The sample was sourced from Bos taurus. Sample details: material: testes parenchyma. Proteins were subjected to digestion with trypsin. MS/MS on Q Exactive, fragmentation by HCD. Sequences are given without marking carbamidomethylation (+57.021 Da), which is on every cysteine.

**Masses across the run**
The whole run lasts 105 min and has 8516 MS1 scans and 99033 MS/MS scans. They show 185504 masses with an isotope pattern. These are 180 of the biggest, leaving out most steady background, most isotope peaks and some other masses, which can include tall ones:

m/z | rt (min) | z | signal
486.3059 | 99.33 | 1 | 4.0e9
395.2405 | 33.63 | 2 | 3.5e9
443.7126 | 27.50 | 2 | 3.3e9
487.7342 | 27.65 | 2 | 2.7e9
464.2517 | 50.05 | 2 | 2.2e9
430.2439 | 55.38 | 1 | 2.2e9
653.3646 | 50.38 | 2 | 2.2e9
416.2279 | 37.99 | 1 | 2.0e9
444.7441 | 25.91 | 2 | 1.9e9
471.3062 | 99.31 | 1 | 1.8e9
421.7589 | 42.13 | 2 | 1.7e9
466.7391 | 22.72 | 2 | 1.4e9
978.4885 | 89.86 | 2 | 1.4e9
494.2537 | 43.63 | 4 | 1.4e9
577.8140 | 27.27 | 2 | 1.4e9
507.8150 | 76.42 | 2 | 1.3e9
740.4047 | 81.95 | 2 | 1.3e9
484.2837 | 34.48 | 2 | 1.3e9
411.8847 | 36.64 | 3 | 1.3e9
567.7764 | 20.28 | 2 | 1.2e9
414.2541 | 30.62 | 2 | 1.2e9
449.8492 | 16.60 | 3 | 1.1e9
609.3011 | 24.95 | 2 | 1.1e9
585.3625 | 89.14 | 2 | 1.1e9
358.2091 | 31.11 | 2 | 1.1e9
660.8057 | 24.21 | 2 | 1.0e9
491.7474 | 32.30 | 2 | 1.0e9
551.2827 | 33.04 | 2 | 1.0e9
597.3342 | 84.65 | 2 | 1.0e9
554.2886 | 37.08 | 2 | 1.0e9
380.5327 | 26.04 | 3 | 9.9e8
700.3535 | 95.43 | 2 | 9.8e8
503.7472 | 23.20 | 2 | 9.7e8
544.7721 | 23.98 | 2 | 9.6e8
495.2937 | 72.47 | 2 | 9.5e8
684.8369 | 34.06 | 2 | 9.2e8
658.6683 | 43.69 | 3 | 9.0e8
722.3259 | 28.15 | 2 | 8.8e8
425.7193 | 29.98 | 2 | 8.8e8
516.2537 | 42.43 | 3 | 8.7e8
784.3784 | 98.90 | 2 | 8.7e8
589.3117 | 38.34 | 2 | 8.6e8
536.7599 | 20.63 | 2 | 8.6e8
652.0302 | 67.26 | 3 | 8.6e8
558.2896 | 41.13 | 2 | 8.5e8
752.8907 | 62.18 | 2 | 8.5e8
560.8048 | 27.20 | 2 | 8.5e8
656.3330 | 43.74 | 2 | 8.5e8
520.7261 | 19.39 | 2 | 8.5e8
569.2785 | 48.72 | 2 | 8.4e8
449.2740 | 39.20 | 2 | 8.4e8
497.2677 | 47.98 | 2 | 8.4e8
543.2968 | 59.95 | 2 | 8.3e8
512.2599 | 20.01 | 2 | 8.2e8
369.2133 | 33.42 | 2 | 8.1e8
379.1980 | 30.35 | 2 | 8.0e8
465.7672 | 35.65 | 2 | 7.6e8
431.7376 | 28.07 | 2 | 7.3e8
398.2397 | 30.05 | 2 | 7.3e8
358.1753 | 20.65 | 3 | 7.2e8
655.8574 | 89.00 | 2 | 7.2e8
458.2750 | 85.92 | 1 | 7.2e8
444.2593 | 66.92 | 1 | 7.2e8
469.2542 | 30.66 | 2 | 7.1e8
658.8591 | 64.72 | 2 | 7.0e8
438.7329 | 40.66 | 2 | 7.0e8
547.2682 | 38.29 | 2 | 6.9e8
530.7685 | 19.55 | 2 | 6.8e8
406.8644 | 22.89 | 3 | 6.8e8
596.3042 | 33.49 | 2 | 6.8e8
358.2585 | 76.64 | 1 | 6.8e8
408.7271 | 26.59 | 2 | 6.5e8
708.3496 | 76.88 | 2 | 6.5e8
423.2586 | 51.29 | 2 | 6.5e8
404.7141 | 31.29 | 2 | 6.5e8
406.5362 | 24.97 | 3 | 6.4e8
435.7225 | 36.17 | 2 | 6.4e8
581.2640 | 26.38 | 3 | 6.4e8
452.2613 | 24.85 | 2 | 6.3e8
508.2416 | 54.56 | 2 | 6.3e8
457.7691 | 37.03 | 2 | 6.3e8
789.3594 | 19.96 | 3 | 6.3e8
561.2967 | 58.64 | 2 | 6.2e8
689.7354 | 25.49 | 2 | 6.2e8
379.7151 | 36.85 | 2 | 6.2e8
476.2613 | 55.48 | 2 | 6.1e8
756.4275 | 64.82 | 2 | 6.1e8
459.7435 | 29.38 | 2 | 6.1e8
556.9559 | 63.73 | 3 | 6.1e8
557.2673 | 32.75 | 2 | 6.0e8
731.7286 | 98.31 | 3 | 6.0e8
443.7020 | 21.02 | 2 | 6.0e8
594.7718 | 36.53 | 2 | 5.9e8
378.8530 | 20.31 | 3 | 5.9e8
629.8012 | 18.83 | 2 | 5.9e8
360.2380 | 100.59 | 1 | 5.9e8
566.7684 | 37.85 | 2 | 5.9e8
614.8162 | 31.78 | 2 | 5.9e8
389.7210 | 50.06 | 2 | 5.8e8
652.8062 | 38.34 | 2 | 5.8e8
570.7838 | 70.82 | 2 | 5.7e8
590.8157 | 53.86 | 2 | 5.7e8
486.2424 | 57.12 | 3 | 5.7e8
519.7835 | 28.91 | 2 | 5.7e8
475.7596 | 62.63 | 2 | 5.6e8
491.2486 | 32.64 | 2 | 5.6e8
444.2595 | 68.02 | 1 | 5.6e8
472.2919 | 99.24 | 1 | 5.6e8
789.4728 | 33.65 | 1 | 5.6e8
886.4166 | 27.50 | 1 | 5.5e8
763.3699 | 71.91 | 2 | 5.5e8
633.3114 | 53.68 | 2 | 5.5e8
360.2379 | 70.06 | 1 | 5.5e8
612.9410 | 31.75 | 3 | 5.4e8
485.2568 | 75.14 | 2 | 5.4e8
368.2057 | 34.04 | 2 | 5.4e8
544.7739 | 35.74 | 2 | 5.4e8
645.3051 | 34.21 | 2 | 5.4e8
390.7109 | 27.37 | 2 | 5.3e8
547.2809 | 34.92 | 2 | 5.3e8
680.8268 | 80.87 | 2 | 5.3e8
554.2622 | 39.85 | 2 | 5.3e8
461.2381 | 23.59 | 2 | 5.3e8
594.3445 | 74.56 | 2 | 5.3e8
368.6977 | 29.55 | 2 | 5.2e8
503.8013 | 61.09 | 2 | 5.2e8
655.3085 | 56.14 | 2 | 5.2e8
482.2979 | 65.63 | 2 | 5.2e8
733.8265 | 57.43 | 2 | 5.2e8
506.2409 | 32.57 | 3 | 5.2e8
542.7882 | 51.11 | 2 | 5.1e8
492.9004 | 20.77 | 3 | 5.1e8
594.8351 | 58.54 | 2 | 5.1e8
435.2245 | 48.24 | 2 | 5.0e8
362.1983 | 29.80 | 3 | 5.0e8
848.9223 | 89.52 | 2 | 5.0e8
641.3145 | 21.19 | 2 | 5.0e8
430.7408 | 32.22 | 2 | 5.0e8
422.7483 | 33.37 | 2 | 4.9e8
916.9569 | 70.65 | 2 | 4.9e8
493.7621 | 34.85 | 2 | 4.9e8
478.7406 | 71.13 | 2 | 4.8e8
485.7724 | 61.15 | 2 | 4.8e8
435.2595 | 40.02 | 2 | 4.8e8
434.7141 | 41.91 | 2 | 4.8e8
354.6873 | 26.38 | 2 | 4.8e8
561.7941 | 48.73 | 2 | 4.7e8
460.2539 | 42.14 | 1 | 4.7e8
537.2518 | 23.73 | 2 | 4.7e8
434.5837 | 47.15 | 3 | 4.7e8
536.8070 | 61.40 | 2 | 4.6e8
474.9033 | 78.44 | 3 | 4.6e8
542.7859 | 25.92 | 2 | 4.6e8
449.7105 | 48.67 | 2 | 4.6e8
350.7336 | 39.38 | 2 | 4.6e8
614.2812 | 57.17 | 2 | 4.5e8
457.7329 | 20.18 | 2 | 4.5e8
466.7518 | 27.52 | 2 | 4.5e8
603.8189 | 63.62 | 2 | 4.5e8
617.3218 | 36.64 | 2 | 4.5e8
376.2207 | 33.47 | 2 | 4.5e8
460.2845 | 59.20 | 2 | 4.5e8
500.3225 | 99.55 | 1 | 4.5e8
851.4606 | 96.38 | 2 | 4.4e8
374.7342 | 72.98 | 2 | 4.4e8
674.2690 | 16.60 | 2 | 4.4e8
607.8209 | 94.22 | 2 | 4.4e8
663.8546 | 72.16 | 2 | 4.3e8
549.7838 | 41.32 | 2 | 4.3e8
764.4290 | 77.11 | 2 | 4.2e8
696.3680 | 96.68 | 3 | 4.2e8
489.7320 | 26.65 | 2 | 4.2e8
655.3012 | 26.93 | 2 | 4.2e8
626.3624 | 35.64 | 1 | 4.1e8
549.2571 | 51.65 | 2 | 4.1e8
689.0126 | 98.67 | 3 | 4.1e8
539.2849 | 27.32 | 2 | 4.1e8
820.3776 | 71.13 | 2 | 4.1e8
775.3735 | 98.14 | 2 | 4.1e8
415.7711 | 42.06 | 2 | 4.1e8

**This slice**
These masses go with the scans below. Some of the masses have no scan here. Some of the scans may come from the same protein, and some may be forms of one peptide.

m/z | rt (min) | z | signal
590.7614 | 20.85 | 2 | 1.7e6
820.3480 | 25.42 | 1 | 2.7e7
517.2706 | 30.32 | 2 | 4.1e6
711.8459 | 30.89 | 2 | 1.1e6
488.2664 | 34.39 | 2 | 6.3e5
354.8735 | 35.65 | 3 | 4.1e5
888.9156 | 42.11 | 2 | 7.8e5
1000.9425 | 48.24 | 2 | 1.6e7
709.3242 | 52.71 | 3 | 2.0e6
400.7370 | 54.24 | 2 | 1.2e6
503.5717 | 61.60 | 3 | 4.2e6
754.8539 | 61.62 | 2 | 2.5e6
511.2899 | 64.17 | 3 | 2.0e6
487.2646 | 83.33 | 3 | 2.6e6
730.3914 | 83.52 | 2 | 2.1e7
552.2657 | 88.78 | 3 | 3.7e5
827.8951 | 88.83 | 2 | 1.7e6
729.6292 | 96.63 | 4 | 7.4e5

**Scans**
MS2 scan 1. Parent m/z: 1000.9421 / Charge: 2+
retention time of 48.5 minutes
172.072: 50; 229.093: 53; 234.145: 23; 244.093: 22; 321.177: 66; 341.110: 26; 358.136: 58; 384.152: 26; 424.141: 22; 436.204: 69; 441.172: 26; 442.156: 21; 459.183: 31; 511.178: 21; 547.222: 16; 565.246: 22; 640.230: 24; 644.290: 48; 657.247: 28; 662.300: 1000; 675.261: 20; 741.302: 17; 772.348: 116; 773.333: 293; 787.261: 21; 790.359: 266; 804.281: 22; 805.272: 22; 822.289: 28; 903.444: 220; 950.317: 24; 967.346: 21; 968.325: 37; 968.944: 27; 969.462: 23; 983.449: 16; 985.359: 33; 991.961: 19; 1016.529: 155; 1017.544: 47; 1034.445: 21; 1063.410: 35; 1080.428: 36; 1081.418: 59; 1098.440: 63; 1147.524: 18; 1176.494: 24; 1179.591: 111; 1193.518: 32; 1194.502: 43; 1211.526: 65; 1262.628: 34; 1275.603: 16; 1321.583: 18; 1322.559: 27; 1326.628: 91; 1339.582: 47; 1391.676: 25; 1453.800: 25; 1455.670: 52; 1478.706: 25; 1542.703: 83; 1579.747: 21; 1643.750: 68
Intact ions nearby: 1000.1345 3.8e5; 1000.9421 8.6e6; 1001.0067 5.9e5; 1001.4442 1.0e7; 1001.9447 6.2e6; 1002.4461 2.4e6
Suggested sequence: no reliable match

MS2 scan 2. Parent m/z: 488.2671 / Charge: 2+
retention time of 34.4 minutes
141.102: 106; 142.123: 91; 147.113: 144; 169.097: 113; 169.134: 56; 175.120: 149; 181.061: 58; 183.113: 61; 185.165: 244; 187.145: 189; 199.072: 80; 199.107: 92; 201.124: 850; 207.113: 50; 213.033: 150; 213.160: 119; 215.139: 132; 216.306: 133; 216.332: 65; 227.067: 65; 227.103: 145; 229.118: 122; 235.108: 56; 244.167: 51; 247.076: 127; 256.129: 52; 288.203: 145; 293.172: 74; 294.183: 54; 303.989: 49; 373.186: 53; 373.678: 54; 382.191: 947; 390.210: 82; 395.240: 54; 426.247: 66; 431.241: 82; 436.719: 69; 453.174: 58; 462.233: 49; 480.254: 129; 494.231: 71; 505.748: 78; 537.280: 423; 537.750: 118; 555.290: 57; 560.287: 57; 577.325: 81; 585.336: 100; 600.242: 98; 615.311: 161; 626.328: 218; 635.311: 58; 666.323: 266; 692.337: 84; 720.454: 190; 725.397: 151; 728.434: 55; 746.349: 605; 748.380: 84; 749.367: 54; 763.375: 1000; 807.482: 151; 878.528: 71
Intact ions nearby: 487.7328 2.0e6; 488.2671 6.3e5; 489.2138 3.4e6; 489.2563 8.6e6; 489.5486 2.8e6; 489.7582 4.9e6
Suggested sequence: VLAGPYEAR, 0.95
Protein: protein-tyrosine-phosphatase (PTPRV, A0AAA9S7W5)
Annotation: 763.38 y7, 382.19 y7++, 746.35 y7-NH3, 185.17 a2, 175.12 y1, 213.16 b2, 692.34 y6, 635.31 y5, 373.68 y7-NH3++, 373.19 y7-H2O++

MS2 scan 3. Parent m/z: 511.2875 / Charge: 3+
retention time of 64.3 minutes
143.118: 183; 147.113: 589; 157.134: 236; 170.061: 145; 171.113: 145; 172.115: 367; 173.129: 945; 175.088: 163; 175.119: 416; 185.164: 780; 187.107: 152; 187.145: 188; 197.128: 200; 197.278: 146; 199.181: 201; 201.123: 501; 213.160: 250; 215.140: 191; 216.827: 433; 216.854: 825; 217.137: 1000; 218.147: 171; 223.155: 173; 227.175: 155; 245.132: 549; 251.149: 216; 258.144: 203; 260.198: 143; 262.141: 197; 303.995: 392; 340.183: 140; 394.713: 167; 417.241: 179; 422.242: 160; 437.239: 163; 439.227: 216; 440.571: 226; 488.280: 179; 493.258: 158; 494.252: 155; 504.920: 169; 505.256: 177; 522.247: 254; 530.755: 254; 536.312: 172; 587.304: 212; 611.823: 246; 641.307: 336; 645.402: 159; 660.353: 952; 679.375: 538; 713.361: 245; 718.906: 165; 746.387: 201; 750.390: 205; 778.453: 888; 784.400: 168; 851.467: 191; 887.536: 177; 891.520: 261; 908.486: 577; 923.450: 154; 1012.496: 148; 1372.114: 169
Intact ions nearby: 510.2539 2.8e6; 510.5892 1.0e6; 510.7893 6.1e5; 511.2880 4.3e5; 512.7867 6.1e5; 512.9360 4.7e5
Suggested sequence: VLPPLEVASDNHLK, 0.99
Protein: Elongin-A (ELOA, F6R5L6)
Annotation: 660.35 y12++, 185.16 a2, 147.11 y1, 213.16 b2, 611.82 y11++, 713.36 y6, 440.57 y12+++, 784.40 y7, 1012.50 y9, 260.20 y2

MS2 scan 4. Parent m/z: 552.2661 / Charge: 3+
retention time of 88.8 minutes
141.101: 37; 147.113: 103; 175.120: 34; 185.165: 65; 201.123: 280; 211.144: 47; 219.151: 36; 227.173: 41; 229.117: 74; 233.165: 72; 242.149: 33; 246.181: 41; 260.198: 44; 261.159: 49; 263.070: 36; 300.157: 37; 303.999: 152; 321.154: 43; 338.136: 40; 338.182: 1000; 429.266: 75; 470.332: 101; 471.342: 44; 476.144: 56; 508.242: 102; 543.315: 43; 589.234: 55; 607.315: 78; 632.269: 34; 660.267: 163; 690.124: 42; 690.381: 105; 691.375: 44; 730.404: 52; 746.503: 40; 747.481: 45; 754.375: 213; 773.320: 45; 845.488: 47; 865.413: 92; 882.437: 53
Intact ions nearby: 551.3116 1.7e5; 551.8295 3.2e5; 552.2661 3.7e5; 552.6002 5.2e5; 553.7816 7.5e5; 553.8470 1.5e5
Suggested sequence: CGEEIALQFVDM[Oxidation]VK, 0.99
Protein: D-3-phosphoglycerate dehydrogenase (PHGDH, Q5EAD2)
Annotation: 754.38 y6, 660.27 b6, 690.38 y6-CH4SO, 147.11 y1, 508.24 y4, 865.41 y7-NH3, 607.32 y5, 476.14 b4, 589.23 b5, 882.44 y7, 543.32 y5-CH4SO, 246.18 y2, 632.27 a6

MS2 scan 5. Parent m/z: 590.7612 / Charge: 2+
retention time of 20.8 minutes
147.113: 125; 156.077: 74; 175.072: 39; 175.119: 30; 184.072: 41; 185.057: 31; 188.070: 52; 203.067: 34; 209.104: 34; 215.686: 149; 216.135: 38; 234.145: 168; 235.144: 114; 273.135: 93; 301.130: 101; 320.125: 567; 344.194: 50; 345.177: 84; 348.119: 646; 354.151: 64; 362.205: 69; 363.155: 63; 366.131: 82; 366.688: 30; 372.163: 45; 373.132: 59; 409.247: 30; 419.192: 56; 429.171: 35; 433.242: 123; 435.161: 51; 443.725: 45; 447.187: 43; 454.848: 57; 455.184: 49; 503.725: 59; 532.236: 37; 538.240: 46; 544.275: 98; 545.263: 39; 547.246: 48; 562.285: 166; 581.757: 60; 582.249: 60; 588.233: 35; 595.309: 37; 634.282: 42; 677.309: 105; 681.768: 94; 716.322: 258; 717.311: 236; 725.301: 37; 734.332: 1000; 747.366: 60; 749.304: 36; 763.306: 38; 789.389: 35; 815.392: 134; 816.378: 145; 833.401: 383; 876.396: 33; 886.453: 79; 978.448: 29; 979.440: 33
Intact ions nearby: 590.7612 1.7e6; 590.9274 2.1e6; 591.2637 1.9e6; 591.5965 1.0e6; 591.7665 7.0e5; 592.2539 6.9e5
Suggested sequence: unassigned

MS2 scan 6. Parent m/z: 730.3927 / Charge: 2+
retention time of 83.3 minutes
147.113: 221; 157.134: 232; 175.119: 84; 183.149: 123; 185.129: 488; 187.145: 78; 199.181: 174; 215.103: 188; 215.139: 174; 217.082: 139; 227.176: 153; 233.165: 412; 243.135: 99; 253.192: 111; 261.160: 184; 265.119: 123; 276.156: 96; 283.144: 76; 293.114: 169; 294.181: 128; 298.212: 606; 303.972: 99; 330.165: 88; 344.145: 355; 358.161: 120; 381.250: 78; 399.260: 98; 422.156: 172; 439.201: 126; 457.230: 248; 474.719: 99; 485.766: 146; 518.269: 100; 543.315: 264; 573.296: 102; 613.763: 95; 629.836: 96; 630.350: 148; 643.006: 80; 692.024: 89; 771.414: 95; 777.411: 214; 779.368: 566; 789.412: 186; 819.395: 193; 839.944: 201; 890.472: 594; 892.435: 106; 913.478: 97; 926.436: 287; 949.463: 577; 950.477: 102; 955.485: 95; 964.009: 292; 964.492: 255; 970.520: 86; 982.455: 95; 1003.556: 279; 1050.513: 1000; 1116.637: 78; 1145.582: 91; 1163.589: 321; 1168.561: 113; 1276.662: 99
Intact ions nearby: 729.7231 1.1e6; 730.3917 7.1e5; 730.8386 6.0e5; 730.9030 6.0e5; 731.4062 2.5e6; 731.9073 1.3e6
Suggested sequence: VDELITSAISHFK, 0.99
Protein: Interferon-induced protein with tetratricopeptide repeats 5 (IFIT5, Q17QZ9)
Annotation: 890.47 y8, 344.15 b3, 1003.56 y9, 457.23 b4, 147.11 y1, 215.10 b2, 294.18 y2, 518.27 y4, 771.41 y7-H2O, 1116.64 y10
Apparently also in the isolation window: YEELFPAFSDSR (2+, m/z 730.84): 175.12 y1, 293.11 b2, 422.16 b3, 779.37 y7, 926.44 y8, 1168.56 y10

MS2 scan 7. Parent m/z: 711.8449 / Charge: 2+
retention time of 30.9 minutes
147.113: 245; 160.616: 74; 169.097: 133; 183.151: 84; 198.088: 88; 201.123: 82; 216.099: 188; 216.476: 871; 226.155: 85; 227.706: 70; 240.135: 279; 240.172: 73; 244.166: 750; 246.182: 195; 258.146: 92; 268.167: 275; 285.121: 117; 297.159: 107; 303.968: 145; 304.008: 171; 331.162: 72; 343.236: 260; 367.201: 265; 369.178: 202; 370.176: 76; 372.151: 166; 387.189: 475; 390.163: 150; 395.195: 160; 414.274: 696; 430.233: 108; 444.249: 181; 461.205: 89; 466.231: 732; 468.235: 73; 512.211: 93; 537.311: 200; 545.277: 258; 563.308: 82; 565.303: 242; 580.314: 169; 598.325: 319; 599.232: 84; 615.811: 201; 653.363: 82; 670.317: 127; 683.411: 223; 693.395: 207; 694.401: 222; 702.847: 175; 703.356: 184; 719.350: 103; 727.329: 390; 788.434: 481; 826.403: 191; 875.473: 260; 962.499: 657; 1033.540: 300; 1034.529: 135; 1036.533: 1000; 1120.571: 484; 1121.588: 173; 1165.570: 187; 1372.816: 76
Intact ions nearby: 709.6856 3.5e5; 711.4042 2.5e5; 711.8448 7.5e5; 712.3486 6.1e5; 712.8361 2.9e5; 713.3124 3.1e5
Suggested sequence: SSQSASSPQGYVPK, 0.99
Protein: Large ribosomal subunit protein bL21m (MRPL21, Q2TBS2)
Annotation: 244.17 y2, 962.50 y9, 1120.57 y11, 788.43 y7, 1033.54 y10, 343.24 y3, 875.47 y8, 545.28 internal PQGYV, 147.11 y1, 615.81 y12-H2O++, 702.85 precursor-H2O++, 372.15 b4-H2O, 390.16 b4, 285.12 b3-H2O, 461.21 b5, 226.16 y2-H2O, 370.18 internal SPQG

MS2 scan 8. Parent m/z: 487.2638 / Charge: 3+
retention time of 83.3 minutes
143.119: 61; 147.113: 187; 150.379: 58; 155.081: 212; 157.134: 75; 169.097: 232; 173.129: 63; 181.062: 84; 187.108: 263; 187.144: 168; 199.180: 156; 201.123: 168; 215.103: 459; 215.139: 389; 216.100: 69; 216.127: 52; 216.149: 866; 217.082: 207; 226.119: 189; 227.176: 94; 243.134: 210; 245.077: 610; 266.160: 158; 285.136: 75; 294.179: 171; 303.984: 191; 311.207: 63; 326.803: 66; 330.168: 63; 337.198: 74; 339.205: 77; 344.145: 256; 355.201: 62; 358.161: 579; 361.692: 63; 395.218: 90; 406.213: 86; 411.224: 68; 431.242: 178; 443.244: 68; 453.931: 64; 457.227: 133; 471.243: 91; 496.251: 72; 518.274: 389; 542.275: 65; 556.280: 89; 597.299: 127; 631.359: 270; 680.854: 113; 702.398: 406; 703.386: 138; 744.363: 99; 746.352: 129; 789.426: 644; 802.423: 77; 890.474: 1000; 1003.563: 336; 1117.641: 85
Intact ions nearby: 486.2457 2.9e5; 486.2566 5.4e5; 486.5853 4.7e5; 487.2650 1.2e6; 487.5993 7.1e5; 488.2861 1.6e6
The same neutral mass as scan 6, in a different charge state and at about the same time. The peaks in common include scan 6's b2, b3, b4, y1, y2, y4, y8 and y9.
Suggested sequence: VDELITSAISHFK, 0.99
Protein: Interferon-induced protein with tetratricopeptide repeats 5 (IFIT5, Q17QZ9)
Annotation: 890.47 y8, 789.43 y7, 245.08 internal DE, 358.16 internal DEL, 215.10 b2, 702.40 y6, 215.14 internal IT, 518.27 y4, 1003.56 y9, 631.36 y5, 187.11 a2, 344.15 b3, 243.13 internal EL, 217.08 internal DE-CO, 147.11 y1, 431.24 y3, 294.18 y2, 187.14 internal IT-CO, 201.12 internal IS, 199.18 internal LI-CO, 457.23 b4, 680.85 y12++, 227.18 internal LI, 471.24 internal DELI, 395.22 y7++, 285.14 internal HF, 173.13 internal IS-CO, 216.13 y3++

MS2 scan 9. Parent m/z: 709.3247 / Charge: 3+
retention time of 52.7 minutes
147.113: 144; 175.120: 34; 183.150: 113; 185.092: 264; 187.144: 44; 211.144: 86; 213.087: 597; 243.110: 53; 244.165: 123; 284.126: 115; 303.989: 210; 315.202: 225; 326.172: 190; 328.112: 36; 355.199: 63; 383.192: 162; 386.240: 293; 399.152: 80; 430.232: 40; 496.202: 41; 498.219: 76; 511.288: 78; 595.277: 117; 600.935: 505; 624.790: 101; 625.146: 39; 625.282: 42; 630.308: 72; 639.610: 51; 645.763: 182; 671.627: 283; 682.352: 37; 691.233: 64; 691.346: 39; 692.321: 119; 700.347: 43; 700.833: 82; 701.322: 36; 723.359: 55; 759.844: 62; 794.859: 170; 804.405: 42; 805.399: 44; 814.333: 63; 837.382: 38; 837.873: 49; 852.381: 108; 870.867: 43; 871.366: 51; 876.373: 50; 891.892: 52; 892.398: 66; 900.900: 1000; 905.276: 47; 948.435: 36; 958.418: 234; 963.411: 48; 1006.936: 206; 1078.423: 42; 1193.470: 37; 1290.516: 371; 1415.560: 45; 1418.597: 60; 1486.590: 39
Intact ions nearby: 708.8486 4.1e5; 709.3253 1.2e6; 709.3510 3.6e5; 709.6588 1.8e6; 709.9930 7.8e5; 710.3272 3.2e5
Suggested sequence: none found

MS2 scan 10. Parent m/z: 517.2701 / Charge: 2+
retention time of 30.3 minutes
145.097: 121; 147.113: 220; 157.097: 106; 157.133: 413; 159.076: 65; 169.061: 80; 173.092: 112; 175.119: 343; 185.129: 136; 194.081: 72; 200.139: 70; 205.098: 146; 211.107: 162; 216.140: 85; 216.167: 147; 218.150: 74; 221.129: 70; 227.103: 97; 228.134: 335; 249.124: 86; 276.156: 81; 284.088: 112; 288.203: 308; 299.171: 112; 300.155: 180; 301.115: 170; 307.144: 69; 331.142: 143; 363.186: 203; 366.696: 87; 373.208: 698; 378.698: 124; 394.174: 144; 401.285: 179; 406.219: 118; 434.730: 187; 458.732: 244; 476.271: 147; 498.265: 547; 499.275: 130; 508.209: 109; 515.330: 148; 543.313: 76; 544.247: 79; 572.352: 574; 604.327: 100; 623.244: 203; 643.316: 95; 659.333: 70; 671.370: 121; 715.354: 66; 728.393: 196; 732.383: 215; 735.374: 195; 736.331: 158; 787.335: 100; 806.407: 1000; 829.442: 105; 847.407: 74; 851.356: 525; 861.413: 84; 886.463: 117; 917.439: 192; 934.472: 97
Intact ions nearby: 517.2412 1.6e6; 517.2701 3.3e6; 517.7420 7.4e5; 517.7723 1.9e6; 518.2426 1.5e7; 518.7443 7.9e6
Suggested sequence: FGTGGAAVPEK, 0.99
Protein: Elongin-A (ELOA, F6R5L6)
Annotation: 373.21 y3, 147.11 y1, 728.39 y8, 434.73 y10-H2O++, 205.10 b2, 671.37 y7, 406.22 y9-H2O++, 886.46 y10, 299.17 internal GAAV, 829.44 y9, 643.32 b8-H2O, 276.16 y2, 544.25 b7-H2O, 543.31 y5
Apparently also in the isolation window: EGDCGNILR (2+, m/z 517.24): 175.12 y1, 288.20 y2, 401.29 y3, 515.33 y4, 572.35 y5, 732.38 y6, 847.41 y7

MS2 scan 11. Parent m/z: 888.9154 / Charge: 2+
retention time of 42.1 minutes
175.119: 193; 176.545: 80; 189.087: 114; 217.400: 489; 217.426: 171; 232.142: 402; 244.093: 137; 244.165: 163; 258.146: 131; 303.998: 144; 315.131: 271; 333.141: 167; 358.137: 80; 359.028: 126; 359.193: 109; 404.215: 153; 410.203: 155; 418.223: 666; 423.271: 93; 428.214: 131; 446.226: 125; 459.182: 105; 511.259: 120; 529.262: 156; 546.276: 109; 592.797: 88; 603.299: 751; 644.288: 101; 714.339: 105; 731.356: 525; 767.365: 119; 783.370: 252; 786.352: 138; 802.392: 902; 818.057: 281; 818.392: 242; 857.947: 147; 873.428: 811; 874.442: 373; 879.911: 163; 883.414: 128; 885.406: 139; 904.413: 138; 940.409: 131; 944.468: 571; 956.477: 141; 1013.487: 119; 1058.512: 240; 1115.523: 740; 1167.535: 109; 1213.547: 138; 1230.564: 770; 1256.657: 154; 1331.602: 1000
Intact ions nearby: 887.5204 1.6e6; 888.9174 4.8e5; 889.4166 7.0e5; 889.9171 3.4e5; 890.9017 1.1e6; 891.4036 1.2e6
Suggested sequence: STSGLTN[Deamidated]GNAAAQGQWGR, 0.99
Protein: 7-dehydrocholesterol reductase (DHCR7, Q5E9J5)
Annotation: 1331.60 y13, 802.39 y7, 873.43 y8, 1230.56 y12, 603.30 y5, 1115.52 y11, 418.22 y3, 944.47 y9, 731.36 y6, 232.14 y2, 315.13 b4-H2O, 1058.51 y10, 175.12 y1, 333.14 b4, 879.91 precursor-H2O++, 529.26 b6-H2O, 1213.55 b14-H2O, 786.35 y16-NH3++, 904.41 b10, 258.15 internal SGL, 428.21 b5-H2O, 446.23 b5, 189.09 b2, 546.28 y4, 359.19 internal TSGL, 714.34 y6-NH3, 644.29 b7-H2O, 358.14 internal N[Deamidated]GNA

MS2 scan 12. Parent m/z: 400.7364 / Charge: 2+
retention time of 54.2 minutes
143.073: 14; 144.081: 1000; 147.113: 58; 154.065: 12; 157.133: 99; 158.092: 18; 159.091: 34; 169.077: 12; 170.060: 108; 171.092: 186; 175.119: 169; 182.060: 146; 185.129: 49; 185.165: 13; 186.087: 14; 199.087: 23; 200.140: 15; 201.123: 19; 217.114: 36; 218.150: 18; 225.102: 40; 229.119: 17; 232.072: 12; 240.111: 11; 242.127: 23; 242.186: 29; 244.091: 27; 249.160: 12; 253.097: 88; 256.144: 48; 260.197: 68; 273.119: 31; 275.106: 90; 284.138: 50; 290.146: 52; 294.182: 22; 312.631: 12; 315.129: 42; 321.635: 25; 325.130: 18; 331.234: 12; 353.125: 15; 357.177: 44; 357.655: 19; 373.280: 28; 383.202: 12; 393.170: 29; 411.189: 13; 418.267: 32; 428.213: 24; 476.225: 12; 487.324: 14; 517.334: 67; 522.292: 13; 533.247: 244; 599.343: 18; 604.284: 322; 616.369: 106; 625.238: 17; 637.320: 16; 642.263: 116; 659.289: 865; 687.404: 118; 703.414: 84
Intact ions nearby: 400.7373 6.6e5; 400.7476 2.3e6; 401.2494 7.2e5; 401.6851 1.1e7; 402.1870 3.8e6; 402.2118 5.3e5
Suggested sequence: PWVSLAK, 0.90
Protein: D-3-phosphoglycerate dehydrogenase (PHGDH, Q5EAD2)
Annotation: 703.41 y6, 517.33 y5, 147.11 y1, 284.14 b2, 256.14 a2, 159.09 immonium W, 418.27 y4, 201.12 y2-NH3, 218.15 y2, 200.14 y2-H2O, 331.23 y3

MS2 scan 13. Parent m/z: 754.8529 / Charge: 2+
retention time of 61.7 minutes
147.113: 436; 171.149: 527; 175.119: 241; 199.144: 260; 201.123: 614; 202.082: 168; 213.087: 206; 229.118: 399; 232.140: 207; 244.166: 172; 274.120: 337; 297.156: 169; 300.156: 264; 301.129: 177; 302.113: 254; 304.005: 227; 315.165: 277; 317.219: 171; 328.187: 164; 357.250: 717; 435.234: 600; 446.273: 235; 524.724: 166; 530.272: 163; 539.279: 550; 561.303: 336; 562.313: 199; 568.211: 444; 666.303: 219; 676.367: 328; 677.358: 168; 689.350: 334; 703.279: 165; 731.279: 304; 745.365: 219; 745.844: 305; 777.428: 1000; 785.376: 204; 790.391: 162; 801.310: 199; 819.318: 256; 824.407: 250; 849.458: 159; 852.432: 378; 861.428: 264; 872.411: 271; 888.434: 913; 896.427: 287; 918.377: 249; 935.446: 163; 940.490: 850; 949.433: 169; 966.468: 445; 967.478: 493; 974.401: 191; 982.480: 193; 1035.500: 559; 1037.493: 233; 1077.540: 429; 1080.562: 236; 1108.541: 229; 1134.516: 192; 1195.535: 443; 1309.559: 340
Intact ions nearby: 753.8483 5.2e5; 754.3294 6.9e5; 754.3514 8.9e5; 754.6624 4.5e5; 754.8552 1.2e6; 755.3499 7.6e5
Suggested sequence: DWEHYTAAVPYR at M+1, 0.99
Protein: 7-dehydrocholesterol reductase (DHCR7, Q5E9J5)
Annotation: 777.43 y7, 940.49 y8, 435.23 y3, 539.28 y9++, 568.21 b4, 1077.54 y9, 274.12 a2, 745.84 precursor-NH3++, 731.28 b5, 302.11 b2, 175.12 y1, 974.40 b8, 703.28 a5, 530.27 y9-H2O++

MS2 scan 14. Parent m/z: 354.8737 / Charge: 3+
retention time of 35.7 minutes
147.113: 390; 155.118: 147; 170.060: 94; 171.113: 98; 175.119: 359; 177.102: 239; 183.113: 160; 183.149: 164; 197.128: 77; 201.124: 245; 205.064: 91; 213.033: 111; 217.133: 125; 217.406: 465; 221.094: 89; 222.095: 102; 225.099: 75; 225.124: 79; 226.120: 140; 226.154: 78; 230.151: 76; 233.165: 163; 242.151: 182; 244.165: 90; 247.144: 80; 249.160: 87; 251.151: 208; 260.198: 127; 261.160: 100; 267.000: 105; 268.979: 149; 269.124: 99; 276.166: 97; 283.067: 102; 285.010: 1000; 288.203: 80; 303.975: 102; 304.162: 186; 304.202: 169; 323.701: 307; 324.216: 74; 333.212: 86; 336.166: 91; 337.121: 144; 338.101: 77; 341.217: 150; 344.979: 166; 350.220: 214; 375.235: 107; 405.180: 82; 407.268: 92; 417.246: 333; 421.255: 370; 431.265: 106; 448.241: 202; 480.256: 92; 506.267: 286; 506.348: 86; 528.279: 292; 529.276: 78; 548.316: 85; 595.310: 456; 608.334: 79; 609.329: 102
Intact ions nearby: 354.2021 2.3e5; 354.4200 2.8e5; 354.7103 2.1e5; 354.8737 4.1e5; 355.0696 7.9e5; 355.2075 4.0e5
Suggested sequence: LHVAPQLER, 0.98
Protein: Polynucleotide kinase 3'-phosphatase (PNKP, A0AAA9TS03)
Annotation: 421.26 b4, 175.12 y1, 417.25 y3, 528.28 y4-NH3, 350.22 b3, 251.15 b2, 304.16 y2

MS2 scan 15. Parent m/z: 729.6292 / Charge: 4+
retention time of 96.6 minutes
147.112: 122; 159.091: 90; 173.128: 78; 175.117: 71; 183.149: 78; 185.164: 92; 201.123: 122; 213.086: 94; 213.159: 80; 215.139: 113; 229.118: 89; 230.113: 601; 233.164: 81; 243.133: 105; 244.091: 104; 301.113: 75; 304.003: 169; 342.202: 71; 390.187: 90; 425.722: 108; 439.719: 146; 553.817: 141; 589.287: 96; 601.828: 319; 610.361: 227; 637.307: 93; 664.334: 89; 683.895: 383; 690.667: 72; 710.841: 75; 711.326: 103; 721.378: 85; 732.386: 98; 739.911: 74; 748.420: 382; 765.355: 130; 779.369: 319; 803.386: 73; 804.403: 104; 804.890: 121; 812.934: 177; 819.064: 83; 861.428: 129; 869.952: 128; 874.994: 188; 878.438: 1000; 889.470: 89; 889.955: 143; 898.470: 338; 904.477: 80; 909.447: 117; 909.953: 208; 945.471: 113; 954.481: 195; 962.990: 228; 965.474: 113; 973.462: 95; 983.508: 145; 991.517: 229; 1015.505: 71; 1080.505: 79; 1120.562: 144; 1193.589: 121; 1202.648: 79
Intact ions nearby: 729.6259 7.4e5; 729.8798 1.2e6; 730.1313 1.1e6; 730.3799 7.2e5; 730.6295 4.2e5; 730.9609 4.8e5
Suggested sequence: no confident match

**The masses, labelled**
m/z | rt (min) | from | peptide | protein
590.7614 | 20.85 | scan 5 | unassigned | -
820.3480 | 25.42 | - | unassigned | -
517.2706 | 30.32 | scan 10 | FGTGGAAVPEK | ELOA
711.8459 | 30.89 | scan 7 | SSQSASSPQGYVPK | MRPL21
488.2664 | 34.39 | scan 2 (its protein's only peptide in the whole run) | VLAGPYEAR | PTPRV (rests on one peptide)
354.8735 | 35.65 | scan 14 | LHVAPQLER | PNKP
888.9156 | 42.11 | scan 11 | STSGLTN[Deamidated]GNAAAQGQWGR | DHCR7
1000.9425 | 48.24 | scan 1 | unassigned | -
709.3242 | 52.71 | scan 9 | unassigned | -
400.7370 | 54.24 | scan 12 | PWVSLAK | PHGDH
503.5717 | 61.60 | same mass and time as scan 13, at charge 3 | DWEHYTAAVPYR at M+1 | DHCR7
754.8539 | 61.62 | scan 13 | DWEHYTAAVPYR at M+1 | DHCR7
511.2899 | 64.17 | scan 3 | VLPPLEVASDNHLK | ELOA
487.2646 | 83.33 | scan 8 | VDELITSAISHFK | IFIT5
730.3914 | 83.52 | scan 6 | VDELITSAISHFK | IFIT5
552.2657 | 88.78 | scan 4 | CGEEIALQFVDM[Oxidation]VK | PHGDH
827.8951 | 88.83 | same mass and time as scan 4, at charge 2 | CGEEIALQFVDM[Oxidation]VK | PHGDH
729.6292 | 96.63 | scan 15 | unassigned | -

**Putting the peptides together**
- Scans 3 and 10: 2 peptides of Elongin-A (ELOA, F6R5L6). These scans cover residues 336-349 and 710-720 of its 802 residues.
- Scans 4 and 12: 2 peptides of D-3-phosphoglycerate dehydrogenase (PHGDH, Q5EAD2). These scans cover residues 295-308 and 331-337 of its 533 residues.
- Scans 11 and 13: 2 peptides of 7-dehydrocholesterol reductase (DHCR7, Q5E9J5). These scans cover residues 14-31 and 458-469 of its 475 residues.